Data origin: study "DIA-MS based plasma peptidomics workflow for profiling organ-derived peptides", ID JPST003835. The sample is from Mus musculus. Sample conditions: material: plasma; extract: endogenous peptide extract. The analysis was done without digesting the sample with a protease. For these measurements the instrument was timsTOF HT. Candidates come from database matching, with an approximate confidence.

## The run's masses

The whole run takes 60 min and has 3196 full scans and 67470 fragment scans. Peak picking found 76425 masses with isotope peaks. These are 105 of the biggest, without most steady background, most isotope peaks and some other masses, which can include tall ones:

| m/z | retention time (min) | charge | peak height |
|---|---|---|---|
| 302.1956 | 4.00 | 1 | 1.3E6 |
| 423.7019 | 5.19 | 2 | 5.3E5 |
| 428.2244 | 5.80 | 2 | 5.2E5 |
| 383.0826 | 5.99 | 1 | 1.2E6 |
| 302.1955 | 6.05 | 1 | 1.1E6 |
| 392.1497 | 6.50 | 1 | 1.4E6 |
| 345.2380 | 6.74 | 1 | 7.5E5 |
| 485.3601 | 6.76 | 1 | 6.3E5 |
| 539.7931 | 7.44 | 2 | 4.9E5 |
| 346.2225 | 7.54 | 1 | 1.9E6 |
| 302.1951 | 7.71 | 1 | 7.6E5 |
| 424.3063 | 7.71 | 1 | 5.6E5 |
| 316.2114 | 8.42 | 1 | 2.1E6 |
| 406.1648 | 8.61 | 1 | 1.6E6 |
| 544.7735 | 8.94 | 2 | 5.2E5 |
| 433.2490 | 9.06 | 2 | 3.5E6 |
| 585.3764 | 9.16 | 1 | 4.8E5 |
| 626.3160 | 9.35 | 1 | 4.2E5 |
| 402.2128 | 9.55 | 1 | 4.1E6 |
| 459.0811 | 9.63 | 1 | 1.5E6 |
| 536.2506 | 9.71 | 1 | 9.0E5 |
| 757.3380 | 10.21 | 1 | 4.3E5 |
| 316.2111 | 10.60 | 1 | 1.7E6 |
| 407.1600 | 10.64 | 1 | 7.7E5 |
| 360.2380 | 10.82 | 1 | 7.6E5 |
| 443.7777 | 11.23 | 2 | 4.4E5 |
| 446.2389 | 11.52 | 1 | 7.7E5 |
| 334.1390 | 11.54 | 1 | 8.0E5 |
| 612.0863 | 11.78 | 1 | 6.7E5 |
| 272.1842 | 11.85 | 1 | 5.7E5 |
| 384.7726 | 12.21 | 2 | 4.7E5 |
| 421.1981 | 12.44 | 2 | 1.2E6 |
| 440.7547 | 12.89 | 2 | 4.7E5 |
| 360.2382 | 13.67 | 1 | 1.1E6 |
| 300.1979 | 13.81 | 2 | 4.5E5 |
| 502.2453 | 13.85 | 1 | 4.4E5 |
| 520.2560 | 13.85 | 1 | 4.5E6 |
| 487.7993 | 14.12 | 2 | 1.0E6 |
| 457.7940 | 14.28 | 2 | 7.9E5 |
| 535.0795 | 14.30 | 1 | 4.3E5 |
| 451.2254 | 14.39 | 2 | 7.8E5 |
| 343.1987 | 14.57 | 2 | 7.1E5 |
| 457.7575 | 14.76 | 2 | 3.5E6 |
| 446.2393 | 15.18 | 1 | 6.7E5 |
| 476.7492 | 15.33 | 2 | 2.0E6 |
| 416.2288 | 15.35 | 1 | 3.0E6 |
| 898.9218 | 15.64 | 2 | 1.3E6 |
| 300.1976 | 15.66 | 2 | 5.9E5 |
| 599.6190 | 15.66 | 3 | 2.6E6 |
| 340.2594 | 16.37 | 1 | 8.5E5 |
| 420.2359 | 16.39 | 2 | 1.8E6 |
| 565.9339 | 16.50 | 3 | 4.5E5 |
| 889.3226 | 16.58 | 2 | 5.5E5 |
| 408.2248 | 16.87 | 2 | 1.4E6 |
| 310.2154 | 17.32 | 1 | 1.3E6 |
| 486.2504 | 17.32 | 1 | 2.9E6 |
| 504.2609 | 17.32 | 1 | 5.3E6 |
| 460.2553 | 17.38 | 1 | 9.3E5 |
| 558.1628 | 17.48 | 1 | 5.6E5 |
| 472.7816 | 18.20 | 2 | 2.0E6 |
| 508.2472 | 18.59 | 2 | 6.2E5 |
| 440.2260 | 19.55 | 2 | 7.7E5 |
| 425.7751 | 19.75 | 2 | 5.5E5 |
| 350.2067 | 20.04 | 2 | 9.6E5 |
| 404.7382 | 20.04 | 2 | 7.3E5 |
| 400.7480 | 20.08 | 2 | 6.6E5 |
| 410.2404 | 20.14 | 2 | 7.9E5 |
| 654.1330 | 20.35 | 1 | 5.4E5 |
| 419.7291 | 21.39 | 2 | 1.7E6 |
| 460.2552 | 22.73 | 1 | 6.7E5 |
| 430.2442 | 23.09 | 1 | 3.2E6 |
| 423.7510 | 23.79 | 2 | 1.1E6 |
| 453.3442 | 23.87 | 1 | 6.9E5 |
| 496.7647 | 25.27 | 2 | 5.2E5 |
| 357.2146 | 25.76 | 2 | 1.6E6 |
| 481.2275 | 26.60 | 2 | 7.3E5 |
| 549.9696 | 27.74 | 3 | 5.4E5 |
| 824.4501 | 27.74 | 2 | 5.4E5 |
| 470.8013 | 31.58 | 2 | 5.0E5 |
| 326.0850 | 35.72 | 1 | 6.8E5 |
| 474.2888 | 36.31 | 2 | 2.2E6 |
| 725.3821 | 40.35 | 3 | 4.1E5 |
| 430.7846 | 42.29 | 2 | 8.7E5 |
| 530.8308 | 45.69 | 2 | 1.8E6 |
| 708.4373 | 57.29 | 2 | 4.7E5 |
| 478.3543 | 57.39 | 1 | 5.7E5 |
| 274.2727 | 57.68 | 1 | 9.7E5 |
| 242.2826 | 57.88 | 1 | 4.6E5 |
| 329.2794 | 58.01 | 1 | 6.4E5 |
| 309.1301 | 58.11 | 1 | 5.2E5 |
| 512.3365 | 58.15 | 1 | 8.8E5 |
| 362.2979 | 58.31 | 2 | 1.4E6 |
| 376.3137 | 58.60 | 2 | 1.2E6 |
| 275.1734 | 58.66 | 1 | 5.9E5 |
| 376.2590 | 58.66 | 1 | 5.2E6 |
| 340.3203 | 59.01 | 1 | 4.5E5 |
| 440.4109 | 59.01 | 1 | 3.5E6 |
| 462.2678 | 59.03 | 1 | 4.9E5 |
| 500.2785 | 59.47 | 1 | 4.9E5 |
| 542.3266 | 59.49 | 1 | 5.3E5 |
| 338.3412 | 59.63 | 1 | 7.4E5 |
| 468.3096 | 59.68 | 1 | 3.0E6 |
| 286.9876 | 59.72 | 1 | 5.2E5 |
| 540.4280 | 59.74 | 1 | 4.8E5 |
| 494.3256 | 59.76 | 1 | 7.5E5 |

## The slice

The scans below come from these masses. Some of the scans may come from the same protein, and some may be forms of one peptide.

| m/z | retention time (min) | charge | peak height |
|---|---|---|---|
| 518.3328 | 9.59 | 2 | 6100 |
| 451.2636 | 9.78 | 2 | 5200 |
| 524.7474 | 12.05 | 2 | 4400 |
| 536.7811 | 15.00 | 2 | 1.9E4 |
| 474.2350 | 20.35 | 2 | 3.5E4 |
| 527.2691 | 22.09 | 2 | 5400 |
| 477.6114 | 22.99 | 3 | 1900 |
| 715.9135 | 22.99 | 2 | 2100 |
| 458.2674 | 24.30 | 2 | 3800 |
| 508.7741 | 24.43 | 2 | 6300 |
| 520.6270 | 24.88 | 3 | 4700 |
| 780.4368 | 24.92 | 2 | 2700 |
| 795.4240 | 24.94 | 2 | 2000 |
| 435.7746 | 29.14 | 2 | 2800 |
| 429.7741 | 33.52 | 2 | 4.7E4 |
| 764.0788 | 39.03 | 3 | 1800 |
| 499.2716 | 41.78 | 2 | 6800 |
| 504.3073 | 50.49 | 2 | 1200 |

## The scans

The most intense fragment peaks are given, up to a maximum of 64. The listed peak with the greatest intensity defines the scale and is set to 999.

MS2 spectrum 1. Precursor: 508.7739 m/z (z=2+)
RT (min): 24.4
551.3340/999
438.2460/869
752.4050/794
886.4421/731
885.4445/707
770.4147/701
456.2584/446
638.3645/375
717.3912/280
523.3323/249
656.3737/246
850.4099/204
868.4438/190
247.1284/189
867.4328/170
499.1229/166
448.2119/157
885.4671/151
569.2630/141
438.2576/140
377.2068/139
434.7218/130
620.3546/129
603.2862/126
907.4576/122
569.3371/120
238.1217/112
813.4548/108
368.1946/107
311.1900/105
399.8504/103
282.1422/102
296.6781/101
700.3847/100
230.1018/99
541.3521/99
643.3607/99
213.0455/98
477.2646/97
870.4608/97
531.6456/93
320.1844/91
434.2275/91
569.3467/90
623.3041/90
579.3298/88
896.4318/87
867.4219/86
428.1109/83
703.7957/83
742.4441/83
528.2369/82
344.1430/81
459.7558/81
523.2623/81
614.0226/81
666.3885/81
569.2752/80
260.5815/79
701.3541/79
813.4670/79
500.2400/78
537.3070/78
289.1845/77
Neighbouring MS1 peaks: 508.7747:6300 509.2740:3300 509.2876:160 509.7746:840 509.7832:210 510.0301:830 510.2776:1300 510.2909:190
Peptide candidates:
- EGLRLSNDL (near certain)
Peak annotations:
y2+ 247.1284
b3-H2O+ 282.1422
y3-NH3+ 344.1430
b8-H2O++ 434.2275
b4-H2O+ 438.2460
y4+ 448.2119
b4+ 456.2584
b5-H2O+ 551.3340
b5+ 569.3371
b6-H2O+ 638.3645
b6+ 656.3737
y6+ 717.3912
b7-H2O+ 752.4050
b7+ 770.4147
y7-NH3+ 813.4548
b8-H2O+ 867.4328
y8-NH3+ 870.4608
b8+ 885.4445
b8+ M+1 886.4421

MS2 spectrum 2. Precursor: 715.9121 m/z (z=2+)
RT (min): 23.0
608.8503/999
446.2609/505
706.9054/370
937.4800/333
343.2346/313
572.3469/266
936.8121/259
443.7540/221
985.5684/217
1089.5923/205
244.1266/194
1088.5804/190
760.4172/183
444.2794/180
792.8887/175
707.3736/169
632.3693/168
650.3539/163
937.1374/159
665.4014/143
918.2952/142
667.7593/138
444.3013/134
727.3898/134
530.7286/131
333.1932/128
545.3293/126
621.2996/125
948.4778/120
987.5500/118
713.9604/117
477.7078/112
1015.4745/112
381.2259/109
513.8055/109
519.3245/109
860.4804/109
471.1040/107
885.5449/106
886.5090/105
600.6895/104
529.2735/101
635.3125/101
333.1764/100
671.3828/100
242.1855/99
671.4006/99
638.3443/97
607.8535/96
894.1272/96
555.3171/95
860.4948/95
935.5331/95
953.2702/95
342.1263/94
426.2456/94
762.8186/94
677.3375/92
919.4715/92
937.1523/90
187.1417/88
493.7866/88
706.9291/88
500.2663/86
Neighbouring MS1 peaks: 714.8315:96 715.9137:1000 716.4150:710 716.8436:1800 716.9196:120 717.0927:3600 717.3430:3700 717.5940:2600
Peptide candidates:
- TLKTQVQSVIDKA (near certain)
Peak annotations:
a2+ 187.1417
internal LK 242.1855
y3+ 333.1764
b3+ 343.2346
b8++ 443.7540
b4+ 444.2794
y4+ 446.2609
y5+ 545.3293
b5-NH3+ 555.3171
b5+ 572.3469
y11++ 608.8503
y6+ 632.3693
y12++ 665.4014
b12++ 671.3828
b6+ 671.4006
parent-H2O++ 706.9054
y7+ 760.4172
b8+ 886.5090
b9+ 985.5684
y9+ 987.5500
y10+ 1088.5804
y10+ M+1 1089.5923

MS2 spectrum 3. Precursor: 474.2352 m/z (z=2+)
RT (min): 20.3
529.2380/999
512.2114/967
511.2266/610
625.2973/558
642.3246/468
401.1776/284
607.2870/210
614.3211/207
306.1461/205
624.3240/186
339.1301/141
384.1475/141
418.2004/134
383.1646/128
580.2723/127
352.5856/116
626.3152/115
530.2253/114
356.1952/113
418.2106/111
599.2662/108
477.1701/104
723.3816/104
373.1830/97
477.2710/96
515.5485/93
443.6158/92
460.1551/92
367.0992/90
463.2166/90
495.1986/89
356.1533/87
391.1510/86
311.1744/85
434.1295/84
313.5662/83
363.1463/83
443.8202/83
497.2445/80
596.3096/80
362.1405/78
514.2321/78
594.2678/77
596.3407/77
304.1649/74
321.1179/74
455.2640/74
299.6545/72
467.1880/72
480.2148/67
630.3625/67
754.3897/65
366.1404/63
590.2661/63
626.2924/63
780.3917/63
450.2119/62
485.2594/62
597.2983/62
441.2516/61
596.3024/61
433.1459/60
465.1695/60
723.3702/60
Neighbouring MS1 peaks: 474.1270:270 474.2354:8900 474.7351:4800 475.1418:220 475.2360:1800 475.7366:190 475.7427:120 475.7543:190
Peptide candidates:
- QGTNQIVGM (very likely)
Peak annotations:
y3+ 306.1461
internal NQI 356.1952
a4+ 373.1830
b4-H2O+ 383.1646
b4-NH3+ 384.1475
b4+ 401.1776
internal NQIV 455.2640
b5-H2O+ 511.2266
b5-NH3+ 512.2114
b5+ 529.2380
a6+ 614.3211
b6-NH3+ 625.2973
b6+ 642.3246
b7-H2O+ 723.3816
b8-H2O+ 780.3917

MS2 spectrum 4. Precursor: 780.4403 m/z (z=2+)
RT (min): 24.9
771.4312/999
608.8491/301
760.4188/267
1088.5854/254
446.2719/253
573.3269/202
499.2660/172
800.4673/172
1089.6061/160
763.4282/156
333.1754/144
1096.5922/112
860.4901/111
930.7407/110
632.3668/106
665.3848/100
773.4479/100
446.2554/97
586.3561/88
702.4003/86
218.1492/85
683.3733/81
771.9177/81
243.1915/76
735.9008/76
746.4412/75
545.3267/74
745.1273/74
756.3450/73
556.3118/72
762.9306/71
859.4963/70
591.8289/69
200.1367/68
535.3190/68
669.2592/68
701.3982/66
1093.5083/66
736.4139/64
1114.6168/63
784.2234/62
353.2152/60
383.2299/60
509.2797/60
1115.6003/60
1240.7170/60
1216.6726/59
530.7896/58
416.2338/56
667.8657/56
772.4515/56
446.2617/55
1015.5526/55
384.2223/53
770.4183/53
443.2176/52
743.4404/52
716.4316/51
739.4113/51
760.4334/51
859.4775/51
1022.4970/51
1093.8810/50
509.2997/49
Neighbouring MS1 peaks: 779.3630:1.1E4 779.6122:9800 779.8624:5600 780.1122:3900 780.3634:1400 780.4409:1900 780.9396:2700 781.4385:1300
Against scan 2, this peptide measures about 129.06 Da heavier. Shared peaks include that scan's y3+, y4+, y5+, y6+, y7+, y10+ and y11++. Shifted by that mass, divided by the ion's charge: scan 2's b4+ to 573.3269 (b5+ here), b8+ to 1015.5526 (b9+ here), b9+ to 1114.6168 (b10+ here), b12++ to 735.9008 (b13++ here).
Peptide candidates:
- ETLKTQVQSVIDKA (near certain)
Peak annotations:
y2+ 218.1492
y3+ 333.1754
y4+ 446.2617
b9-H2O++ 499.2660
y5+ 545.3267
b5+ 573.3269
y11++ 608.8491
y6+ 632.3668
y12++ 665.3848
b6-H2O+ 683.3733
b13++ 735.9008
y7+ 760.4188
parent-H2O++ 771.4312
parent-NH3++ 771.9177
y8+ 859.4963
b9+ 1015.5526
y10+ 1088.5854
b10-H2O+ 1096.5922
b10+ 1114.6168
y11+ 1216.6726

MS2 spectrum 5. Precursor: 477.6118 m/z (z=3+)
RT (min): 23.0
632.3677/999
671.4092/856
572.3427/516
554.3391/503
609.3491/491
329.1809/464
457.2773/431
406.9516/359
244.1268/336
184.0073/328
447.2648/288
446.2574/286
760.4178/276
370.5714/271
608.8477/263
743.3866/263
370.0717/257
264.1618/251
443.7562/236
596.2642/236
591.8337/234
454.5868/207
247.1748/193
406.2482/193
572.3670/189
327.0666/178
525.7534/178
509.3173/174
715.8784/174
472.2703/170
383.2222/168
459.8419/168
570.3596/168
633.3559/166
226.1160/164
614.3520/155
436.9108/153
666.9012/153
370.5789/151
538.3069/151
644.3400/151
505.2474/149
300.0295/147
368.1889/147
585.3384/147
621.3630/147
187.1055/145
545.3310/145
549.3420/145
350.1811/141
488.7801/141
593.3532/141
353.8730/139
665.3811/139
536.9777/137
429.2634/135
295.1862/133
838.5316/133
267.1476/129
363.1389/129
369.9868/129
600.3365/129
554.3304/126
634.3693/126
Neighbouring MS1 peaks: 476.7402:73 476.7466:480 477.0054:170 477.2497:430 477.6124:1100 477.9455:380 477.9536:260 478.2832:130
The same neutral mass as scan 2, at another charge and at about the same time. Shared peaks include that scan's b5+, b6+, b8++, y4+, y5+, y6+, y7+ and y11++.
Peptide candidates:
- TLKTQVQSVIDKA (near certain)
Peak annotations:
y5-H2O++ 264.1618
internal TQV 329.1809
b8++ 443.7562
y4+ 446.2574
internal KTQV 457.2773
y5+ 545.3310
b5-H2O+ 554.3304
b5+ 572.3427
y11-NH3++ 600.3365
y11++ 608.8477
y6-H2O+ 614.3520
y6+ 632.3677
y12++ 665.3811
b6+ 671.4092
y7-NH3+ 743.3866
y7+ 760.4178

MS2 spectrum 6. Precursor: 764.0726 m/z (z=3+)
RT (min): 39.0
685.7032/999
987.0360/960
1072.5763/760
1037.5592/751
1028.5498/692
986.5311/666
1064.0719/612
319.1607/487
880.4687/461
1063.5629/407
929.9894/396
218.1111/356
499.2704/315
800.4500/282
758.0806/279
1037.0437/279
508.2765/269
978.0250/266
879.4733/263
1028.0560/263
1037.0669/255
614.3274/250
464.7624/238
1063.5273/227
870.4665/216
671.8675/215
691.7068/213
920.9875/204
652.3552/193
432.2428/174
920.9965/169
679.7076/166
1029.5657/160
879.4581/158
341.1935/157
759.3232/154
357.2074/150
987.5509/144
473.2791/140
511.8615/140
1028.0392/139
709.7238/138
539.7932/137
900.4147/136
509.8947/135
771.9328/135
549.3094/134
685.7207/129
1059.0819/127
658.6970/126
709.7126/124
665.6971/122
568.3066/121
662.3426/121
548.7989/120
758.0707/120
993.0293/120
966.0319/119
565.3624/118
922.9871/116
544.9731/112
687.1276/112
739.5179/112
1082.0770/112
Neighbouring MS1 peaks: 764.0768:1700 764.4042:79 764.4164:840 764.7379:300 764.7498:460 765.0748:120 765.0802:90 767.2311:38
Peptide candidates:
- ETLKTQVQSVIDKASETLTAQ (near certain)
Peak annotations:
y2+ 218.1111
y3+ 319.1607
y4+ 432.2428
b8++ 464.7624
b9-H2O++ 499.2704
b9++ 508.2765
b10-H2O++ 548.7989
y6+ 662.3426
b12++ 671.8675
parent-H2O+++ 758.0707
b7+ 800.4500
b16-H2O++ 870.4665
b16++ 879.4733
b17-H2O++ 920.9875
b17++ 929.9894
b18-NH3++ 978.0250
b18++ 986.5311
b18++ M+1 987.0360
b19-H2O++ 1028.0560
b19-NH3++ 1028.5498
b19++ 1037.0669
y10+ 1063.5273
b20-H2O++ 1063.5629
b20-NH3++ 1064.0719
b20++ 1072.5763

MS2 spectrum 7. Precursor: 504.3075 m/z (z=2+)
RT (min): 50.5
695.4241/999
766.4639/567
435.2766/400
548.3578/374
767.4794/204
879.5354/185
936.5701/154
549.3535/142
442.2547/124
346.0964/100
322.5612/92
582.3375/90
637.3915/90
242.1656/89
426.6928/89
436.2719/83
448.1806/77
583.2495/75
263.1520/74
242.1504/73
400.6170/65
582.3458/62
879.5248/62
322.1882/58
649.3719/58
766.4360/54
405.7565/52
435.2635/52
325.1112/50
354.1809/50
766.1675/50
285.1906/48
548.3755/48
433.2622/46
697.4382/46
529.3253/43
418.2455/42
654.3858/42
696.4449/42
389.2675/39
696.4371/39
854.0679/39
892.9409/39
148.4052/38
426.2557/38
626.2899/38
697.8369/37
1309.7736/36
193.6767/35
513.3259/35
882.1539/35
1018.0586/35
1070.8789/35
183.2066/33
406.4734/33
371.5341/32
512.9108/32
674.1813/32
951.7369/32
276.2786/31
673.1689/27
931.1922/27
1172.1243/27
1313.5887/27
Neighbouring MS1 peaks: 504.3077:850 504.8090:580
Peptide candidates:
- AGLAFLFRI (near certain)
Peak annotations:
b3+ 242.1504
y3-NH3+ 418.2455
y3+ 435.2766
y4+ 548.3578
y5+ 695.4241
y6+ 766.4639
y8+ 936.5701

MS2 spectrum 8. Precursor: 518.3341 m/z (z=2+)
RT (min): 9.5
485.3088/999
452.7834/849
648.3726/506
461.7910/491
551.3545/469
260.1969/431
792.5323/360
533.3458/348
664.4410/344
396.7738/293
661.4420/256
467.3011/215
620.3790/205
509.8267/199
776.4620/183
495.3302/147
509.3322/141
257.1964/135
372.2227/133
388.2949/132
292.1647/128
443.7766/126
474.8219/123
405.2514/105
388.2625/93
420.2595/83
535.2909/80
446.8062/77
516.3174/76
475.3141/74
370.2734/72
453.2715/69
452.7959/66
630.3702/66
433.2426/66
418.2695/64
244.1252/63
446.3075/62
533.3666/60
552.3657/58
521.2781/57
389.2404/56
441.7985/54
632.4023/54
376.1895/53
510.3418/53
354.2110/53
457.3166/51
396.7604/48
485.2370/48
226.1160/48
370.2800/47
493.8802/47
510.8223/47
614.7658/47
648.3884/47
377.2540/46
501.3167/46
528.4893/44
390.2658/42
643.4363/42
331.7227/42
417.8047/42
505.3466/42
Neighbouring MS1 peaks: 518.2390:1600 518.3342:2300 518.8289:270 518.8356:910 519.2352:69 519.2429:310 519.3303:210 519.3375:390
Peptide candidates:
- SGVKIYKKL (near certain)
Peak annotations:
b3-H2O+ 226.1160
b3+ 244.1252
internal KK 257.1964
y2+ 260.1969
internal YK 292.1647
b4-H2O+ 354.2110
y3-H2O+ 370.2800
b4+ 372.2227
y6-NH3++ 388.2625
y3+ 388.2949
y6++ 396.7738
internal KIY 405.2514
internal YKK 420.2595
b8-H2O++ 443.7766
y7++ 446.3075
b8++ 452.7834
a5+ 457.3166
b5-H2O+ 467.3011
y8++ 474.8219
b5+ 485.3088
parent-H2O++ 509.3322
parent-NH3++ 509.8267
y4-H2O+ 533.3458
y4+ 551.3545
a6+ 620.3790
b6-H2O+ 630.3702
b6+ 648.3726
y5+ 664.4410
b7+ 776.4620
y6+ 792.5323

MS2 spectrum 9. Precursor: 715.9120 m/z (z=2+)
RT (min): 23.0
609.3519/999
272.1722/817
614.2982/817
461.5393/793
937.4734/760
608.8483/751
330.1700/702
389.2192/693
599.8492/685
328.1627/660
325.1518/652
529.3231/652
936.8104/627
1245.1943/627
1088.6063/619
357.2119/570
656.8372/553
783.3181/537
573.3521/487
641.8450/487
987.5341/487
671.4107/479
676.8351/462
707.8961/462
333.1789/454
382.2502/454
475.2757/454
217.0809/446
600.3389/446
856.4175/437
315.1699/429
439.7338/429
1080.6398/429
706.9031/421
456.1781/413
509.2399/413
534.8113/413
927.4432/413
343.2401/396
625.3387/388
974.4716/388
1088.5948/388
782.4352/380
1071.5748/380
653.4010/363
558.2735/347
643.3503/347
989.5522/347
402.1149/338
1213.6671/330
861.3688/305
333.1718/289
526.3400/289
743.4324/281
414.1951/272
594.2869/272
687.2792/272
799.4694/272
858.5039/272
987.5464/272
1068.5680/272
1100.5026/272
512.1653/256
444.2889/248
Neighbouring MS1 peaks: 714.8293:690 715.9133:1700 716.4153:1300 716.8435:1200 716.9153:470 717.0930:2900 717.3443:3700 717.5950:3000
The same precursor as scan 2 and at about the same time. Recurring here: that scan's b3+, b4+, b6+, y3+, y9+, y10+ and y11++.
Peptide candidates:
- TLKTQVQSVIDKA (near certain)
Peak annotations:
y3-H2O+ 315.1699
y3+ 333.1789
b3+ 343.2401
internal IDK 357.2119
b4+ 444.2889
y11-H2O++ 599.8492
y11-NH3++ 600.3389
y11++ 608.8483
y11++ M+1 609.3519
b6-H2O+ 653.4010
b6+ 671.4107
parent-H2O++ 706.9031
b7-NH3+ 782.4352
b7+ 799.4694
y9+ 987.5464
y10-NH3+ 1071.5748
b10-H2O+ 1080.6398
y10+ 1088.5948
b11+ 1213.6671

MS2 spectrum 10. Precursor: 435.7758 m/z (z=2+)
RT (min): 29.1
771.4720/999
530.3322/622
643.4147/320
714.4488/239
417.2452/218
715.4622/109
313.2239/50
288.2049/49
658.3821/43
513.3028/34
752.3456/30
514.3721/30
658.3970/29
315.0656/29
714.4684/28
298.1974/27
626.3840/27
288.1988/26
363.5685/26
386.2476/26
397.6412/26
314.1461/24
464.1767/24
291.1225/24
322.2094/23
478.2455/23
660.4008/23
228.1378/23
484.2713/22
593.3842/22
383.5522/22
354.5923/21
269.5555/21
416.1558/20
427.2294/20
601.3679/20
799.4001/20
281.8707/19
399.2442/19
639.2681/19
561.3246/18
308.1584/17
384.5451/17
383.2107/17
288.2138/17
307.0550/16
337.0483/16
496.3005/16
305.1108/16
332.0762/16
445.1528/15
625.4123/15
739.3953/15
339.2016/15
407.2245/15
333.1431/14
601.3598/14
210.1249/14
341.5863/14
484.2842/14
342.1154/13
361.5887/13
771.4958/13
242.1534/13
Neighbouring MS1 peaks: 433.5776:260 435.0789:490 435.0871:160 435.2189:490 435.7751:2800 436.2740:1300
Peptide candidates:
- VGALLERL (near certain)
Peak annotations:
b3-H2O+ 210.1249
b3+ 228.1378
y2+ 288.2049
y5++ 322.2094
y3+ 417.2452
y4-NH3+ 513.3028
y4+ 530.3322
y5-H2O+ 625.4123
y5-NH3+ 626.3840
y5+ 643.4147
y6+ 714.4488
y7+ 771.4720

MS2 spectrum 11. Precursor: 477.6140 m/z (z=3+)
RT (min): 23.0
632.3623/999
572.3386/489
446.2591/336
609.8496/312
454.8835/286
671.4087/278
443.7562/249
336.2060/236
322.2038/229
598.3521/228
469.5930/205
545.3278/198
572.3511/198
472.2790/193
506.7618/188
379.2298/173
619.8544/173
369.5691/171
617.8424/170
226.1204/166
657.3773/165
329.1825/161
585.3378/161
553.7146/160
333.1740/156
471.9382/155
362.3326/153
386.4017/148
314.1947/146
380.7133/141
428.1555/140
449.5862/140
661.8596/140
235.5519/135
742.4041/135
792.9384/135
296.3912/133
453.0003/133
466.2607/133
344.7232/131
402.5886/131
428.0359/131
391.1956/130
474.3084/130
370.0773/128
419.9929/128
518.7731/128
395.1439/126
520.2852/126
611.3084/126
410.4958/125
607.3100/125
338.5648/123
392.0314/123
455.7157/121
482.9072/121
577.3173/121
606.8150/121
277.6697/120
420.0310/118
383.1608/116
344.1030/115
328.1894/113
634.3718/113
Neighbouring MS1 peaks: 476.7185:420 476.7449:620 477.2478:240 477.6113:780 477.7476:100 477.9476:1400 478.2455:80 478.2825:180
The same precursor as scan 5 and at about the same time. The peaks in common include scan 5's b5+, b6+, b8++, y4+, y5+ and y6+.
Peptide candidates:
- TLKTQVQSVIDKA (near certain)
Peak annotations:
b5-H2O++ 277.6697
internal TQV 329.1825
y3+ 333.1740
b6++ 336.2060
y7++ 380.7133
b8++ 443.7562
y4+ 446.2591
parent-NH3+++ 471.9382
y5+ 545.3278
b5+ 572.3386
y6+ 632.3623
b6+ 671.4087
y7-H2O+ 742.4041

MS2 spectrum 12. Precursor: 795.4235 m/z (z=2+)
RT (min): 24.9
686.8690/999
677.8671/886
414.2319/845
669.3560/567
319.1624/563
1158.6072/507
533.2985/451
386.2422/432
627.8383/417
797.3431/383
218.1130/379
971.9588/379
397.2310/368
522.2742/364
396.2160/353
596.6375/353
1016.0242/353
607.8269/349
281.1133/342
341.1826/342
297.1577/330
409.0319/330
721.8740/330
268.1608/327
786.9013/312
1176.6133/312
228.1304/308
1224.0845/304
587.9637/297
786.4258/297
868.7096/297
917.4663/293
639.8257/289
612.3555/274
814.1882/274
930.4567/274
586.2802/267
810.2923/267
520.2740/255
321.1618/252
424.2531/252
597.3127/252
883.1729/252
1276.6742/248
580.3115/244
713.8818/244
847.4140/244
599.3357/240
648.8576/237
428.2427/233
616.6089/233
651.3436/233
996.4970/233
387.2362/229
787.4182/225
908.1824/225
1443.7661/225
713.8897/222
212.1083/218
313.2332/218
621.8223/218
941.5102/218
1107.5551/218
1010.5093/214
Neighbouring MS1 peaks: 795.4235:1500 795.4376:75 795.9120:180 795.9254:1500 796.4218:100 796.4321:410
Relative to scan 6, this peptide measures about 700.36 Da lighter. Recurring here: scan 6's y2+ and y3+. Shifted by that mass, divided by the ion's charge: that scan's b19++ to 686.8690 (b13++ here).
Peptide candidates:
- VQSVIDKASETLTAQ (near certain)
Peak annotations:
y2+ 218.1130
b2+ 228.1304
b3-H2O+ 297.1577
y3+ 319.1624
a4+ 386.2422
b4+ 414.2319
b10-H2O++ 520.2740
y5+ 533.2985
b12-NH3++ 627.8383
b13-H2O++ 677.8671
b13++ 686.8690
b14-NH3++ 713.8818
parent-H2O++ 786.4258
parent-NH3++ 786.9013
b11+ 1158.6072
y11+ 1176.6133
b14+ 1443.7661

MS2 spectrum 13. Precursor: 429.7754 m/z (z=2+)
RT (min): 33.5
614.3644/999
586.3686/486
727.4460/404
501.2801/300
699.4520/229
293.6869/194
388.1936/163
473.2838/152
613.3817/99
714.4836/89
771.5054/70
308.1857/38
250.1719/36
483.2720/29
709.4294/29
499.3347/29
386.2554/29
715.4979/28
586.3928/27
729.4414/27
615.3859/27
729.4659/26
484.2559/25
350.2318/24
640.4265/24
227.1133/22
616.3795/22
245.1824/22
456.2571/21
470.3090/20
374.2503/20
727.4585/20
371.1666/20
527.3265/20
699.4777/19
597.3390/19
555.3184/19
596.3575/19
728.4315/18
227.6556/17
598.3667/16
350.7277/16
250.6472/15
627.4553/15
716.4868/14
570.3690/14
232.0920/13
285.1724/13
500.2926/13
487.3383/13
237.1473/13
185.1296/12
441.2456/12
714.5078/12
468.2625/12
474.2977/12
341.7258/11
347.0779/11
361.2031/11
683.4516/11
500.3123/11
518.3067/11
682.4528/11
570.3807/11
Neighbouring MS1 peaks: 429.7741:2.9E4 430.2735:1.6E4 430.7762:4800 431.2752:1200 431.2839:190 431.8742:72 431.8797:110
Peptide candidates:
- SGSRLLLL (near certain)
Peak annotations:
b3+ 232.0920
y2+ 245.1824
b4-NH3+ 371.1666
y7++ 386.2554
b4+ 388.1936
internal SRLL 470.3090
a5+ 473.2838
b5-H2O+ 483.2720
b5-NH3+ 484.2559
b5+ 501.2801
a6+ 586.3686
b6-H2O+ 596.3575
b6-NH3+ 597.3390
b6+ 614.3644
y5+ 627.4553
a7+ 699.4520
b7-H2O+ 709.4294
y6+ 714.4836
b7+ 727.4460
y7+ 771.5054

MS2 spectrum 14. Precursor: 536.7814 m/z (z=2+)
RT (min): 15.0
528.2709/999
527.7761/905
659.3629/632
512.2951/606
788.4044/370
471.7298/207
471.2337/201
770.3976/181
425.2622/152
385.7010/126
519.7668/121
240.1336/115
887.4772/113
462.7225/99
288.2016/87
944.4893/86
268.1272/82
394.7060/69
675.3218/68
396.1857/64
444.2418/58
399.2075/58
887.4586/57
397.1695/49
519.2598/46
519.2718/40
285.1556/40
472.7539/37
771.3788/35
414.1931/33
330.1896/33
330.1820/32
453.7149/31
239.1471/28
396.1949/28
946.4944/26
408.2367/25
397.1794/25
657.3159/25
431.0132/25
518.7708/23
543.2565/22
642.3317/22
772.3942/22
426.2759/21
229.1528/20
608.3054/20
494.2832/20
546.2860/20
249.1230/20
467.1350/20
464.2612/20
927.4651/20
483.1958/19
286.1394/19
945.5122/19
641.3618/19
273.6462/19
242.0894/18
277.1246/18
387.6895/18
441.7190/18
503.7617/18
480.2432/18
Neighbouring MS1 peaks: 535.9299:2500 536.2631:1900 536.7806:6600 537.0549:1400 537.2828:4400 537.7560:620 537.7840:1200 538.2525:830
Peptide candidates:
- QGVEFSHRL (near certain)
Peak annotations:
b3-NH3+ 268.1272
b3+ 285.1556
internal GVE 286.1394
y2+ 288.2016
y5++ 330.1820
y6-H2O++ 385.7010
y6++ 394.7060
b4-H2O+ 396.1857
b4-NH3+ 397.1695
y3-NH3+ 408.2367
b4+ 414.1931
y3+ 425.2622
y7++ 444.2418
b8-NH3++ 462.7225
b8++ 471.2337
y8++ 472.7539
y4-H2O+ 494.2832
y4+ 512.2951
parent-H2O++ 527.7761
parent-NH3++ 528.2709
b5-H2O+ 543.2565
y5-H2O+ 641.3618
y5-NH3+ 642.3317
y5+ 659.3629
y6-H2O+ 770.3976
y6-NH3+ 771.3788
y6+ 788.4044
y7+ 887.4772
y8-NH3+ 927.4651
y8+ 944.4893

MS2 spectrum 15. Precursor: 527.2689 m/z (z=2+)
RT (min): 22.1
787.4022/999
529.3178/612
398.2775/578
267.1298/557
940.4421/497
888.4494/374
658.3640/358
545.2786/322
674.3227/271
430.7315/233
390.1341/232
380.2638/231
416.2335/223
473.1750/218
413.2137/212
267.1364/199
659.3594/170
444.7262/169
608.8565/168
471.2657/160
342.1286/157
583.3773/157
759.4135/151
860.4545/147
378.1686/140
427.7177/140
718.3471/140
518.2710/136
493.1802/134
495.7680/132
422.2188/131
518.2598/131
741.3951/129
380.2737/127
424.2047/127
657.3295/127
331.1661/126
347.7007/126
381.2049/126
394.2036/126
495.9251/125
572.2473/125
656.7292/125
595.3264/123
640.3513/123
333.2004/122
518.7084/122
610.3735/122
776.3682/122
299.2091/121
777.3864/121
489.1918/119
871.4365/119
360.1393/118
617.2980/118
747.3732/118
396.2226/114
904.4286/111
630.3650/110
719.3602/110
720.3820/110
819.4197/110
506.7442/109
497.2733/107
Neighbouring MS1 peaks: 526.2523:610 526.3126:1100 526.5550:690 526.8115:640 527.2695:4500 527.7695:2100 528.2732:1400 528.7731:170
Peptide candidates:
- IGKVMEETF (near certain)
Peak annotations:
y2+ 267.1364
b3+ 299.2091
internal EET-H2O 342.1286
internal EET 360.1393
y3-H2O+ 378.1686
b4-H2O+ 380.2638
internal MEE 390.1341
b7++ 394.2036
b4+ 398.2775
internal GKVM 416.2335
b8++ 444.7262
parent-H2O++ 518.2598
b5+ 529.3178
a6+ 630.3650
b6-H2O+ 640.3513
b6+ 658.3640
a7+ 759.4135
b7+ 787.4022
a8+ 860.4545
b8-NH3+ 871.4365
b8+ 888.4494
y8+ 940.4421

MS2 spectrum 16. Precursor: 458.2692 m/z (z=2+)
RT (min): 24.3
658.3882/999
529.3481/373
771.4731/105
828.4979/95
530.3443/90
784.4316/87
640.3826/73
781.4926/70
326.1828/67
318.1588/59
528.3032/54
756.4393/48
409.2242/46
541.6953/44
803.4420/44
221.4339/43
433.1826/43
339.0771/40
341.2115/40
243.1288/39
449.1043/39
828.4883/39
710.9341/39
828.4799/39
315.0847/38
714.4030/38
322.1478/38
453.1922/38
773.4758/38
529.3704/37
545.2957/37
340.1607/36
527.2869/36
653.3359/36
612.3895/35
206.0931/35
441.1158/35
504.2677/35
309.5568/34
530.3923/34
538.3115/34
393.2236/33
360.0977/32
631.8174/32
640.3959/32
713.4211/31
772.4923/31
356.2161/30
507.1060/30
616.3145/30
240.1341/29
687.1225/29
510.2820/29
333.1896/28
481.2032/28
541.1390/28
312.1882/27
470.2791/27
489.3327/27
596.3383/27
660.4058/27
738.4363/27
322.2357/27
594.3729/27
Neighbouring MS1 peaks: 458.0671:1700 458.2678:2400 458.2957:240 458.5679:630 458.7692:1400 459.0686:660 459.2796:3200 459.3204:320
Peptide candidates:
- SGLEARVAL (near certain)
Peak annotations:
b3-H2O+ 240.1341
y5+ 529.3481
y6-H2O+ 640.3826
y6+ 658.3882
a8+ 756.4393
y7+ 771.4731
b8+ 784.4316
y8+ 828.4979

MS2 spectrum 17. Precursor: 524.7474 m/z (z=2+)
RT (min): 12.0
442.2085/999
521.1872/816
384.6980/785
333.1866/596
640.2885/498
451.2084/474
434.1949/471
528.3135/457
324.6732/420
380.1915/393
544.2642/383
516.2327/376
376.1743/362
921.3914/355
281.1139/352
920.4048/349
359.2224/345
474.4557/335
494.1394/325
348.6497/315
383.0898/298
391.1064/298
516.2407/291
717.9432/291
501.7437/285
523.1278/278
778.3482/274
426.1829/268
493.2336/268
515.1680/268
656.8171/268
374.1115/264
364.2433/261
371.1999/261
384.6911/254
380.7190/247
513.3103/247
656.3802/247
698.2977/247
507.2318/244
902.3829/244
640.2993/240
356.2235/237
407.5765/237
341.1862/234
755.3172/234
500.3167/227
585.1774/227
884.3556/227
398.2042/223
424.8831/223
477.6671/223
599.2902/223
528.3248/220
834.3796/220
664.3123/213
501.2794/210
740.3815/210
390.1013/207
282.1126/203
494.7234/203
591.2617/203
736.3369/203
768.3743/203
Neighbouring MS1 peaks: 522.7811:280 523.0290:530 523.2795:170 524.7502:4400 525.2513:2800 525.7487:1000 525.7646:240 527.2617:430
Peptide candidates:
- KGTLQHCDF (very likely)
Peak annotations:
y2+ 281.1139
b6-NH3++ 324.6732
b6++ 333.1866
b7-NH3++ 376.1743
b7++ 384.6980
b8++ 442.2085
a5+ 500.3167
parent-NH3++ 516.2327
y4+ 521.1872
b5+ 528.3135
b7+ 768.3743
y8-H2O+ 902.3829
y8+ 920.4048

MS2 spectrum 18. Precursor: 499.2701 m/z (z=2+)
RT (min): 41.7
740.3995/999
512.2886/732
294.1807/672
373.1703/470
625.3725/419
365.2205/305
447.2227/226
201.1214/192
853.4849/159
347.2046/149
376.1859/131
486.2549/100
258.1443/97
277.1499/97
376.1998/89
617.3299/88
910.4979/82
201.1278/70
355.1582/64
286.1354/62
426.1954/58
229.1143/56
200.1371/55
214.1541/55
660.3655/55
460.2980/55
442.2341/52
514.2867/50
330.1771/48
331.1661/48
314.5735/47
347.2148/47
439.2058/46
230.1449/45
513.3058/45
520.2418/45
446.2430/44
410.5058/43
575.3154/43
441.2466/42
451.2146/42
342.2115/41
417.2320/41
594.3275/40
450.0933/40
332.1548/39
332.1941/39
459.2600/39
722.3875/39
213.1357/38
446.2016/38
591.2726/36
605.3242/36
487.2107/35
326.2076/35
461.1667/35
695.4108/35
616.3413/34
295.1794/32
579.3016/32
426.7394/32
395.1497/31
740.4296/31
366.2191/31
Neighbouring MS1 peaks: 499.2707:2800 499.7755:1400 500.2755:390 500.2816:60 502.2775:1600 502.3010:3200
Peptide candidates:
- SGLDIFAKF (near certain)
Peak annotations:
b3+ 258.1443
y2-NH3+ 277.1499
y2+ 294.1807
internal IFA 332.1941
b4-H2O+ 355.1582
y3+ 365.2205
b4+ 373.1703
internal DIF 376.1859
internal DIFA 447.2227
b5+ 486.2549
y4+ 512.2886
y5+ 625.3725
y6-H2O+ 722.3875
y6+ 740.3995
y7+ 853.4849
y8+ 910.4979

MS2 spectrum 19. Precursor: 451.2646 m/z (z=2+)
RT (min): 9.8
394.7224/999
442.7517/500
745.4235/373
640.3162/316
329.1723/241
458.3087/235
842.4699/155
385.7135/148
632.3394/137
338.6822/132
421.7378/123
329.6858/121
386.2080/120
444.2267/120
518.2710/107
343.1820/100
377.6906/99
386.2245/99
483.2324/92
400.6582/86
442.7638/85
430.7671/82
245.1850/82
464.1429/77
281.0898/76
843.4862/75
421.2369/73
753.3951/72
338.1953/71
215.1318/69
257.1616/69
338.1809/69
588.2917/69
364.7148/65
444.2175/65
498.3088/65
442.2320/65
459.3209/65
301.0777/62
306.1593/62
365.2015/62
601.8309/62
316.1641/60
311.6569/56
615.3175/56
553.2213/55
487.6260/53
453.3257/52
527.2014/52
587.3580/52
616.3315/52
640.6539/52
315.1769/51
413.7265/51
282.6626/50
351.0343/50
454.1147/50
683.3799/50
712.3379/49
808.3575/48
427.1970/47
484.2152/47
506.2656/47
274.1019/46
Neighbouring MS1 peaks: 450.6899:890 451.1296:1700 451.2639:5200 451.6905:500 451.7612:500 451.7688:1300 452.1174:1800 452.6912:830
Peptide candidates:
- RGTEGRLL (very likely)
Peak annotations:
y2+ 245.1850
b3+ 315.1769
b6++ 329.1723
b7++ 385.7135
b4-NH3+ 427.1970
parent-NH3++ 442.7517
b4+ 444.2175
y4+ 458.3087
b5-H2O+ 483.2324
b5-NH3+ 484.2152
y5+ 587.3580
b6-NH3+ 640.3162
y7+ 745.4235
b7-NH3+ 753.3951

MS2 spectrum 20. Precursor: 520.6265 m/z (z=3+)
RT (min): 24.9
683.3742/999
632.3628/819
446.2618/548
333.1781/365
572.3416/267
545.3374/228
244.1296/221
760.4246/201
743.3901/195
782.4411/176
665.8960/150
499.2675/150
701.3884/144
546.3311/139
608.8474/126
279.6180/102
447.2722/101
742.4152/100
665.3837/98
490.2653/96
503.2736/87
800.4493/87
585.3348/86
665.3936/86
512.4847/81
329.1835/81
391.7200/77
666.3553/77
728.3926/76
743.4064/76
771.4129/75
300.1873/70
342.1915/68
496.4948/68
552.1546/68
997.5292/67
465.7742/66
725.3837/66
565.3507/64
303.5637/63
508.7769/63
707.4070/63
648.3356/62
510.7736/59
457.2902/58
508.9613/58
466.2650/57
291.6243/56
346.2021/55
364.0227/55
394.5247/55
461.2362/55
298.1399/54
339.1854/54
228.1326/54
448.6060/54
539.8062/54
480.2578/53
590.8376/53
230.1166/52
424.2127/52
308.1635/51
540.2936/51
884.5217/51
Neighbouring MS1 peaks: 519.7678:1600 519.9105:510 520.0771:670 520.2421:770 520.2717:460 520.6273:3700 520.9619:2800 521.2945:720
Same neutral mass as scan 4, at another charge and at about the same time. Recurring here: that scan's y3+, y4+, y5+, y6+, y7+, y11++ and y12++.
Peptide candidates:
- ETLKTQVQSVIDKA (near certain)
Peak annotations:
b4-NH3++ 228.1326
internal TQ 230.1166
internal DK 244.1296
internal TQV 329.1835
y3+ 333.1781
b6-H2O++ 342.1915
b7-H2O++ 391.7200
y4+ 446.2618
b9-H2O++ 499.2675
y5+ 545.3374
y11++ 608.8474
y6+ 632.3628
y12++ 665.3936
b6-H2O+ 683.3742
b6+ 701.3884
y13-NH3++ 707.4070
y7-H2O+ 742.4152
y7-NH3+ 743.3901
y7+ 760.4246
b7-H2O+ 782.4411
b7+ 800.4493
b9-H2O+ 997.5292

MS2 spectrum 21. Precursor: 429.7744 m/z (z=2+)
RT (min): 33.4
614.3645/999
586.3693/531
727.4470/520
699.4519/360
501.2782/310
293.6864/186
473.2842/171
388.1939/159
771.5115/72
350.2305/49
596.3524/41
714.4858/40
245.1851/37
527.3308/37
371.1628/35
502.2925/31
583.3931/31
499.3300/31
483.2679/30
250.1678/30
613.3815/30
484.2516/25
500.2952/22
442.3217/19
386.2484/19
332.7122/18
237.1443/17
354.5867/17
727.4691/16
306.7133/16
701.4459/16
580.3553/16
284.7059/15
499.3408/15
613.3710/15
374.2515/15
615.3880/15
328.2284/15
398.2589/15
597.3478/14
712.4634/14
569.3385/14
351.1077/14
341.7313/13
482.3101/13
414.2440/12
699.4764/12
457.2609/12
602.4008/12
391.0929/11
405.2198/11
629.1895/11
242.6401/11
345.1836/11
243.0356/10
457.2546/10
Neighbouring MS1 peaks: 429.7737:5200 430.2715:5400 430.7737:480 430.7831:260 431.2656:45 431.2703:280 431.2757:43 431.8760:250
Same precursor as scan 13 and at about the same time. The peaks in common include that scan's b4+, b5+, b6+, b7+, y2+, y6+ and y7+.
Peptide candidates:
- SGSRLLLL (very likely)
- SGLRLSLL (long shot)
Peak annotations for the leading candidate:
y2+ 245.1851
b4-NH3+ 371.1628
b4+ 388.1939
internal GSRL 414.2440
a5+ 473.2842
b5-H2O+ 483.2679
b5-NH3+ 484.2516
b5+ 501.2782
a6+ 586.3693
b6-H2O+ 596.3524
b6+ 614.3645
a7+ 699.4519
y6+ 714.4858
b7+ 727.4470
y7+ 771.5115

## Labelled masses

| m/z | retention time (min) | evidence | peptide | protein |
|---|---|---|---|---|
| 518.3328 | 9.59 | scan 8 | SGVKIYKKL | Apob |
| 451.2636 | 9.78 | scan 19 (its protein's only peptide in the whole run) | RGTEGRLL | Acd (rests on one peptide) |
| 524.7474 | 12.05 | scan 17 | KGTLQHCDF | Apob |
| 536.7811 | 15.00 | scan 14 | QGVEFSHRL | Apob |
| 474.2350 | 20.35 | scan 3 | QGTNQIVGM | Apob |
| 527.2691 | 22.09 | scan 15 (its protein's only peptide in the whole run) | IGKVMEETF | Arg1 (rests on one peptide) |
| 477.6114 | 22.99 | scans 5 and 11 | TLKTQVQSVIDKA | Apoa1 |
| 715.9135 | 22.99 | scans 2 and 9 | TLKTQVQSVIDKA | Apoa1 |
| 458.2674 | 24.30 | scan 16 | SGLEARVAL | Apob |
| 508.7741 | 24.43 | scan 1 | EGLRLSNDL | Apob |
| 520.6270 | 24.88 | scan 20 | ETLKTQVQSVIDKA | Apoa1 |
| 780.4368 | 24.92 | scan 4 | ETLKTQVQSVIDKA | Apoa1 |
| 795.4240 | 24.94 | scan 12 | VQSVIDKASETLTAQ | Apoa1 |
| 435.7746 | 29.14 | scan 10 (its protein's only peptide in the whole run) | VGALLERL | Dnaaf5 (rests on one peptide) |
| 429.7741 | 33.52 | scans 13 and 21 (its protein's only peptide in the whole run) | SGSRLLLL | Asgr1 (rests on one peptide) |
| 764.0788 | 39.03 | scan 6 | ETLKTQVQSVIDKASETLTAQ | Apoa1 |
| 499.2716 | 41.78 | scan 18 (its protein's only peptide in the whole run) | SGLDIFAKF | Clic1 (rests on one peptide) |
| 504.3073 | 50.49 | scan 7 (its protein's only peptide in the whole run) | AGLAFLFRI | Slc22a27 (rests on one peptide) |

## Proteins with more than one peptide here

- Scans 1, 3, 8, 14, 16 and 17: 6 peptides of Apolipoprotein B-100 (Apob, E9Q414). These scans cover residues 909-917, 1528-1536, 1734-1742, 1861-1869, 3731-3739 and 3911-3919 of its 4505 residues.
- Scans 2, 4, 5, 6, 9, 11, 12 and 20: 4 peptides of Apolipoprotein A-I (Apoa1, Q00623). These scans cover residues 244-264 of its 264 residues.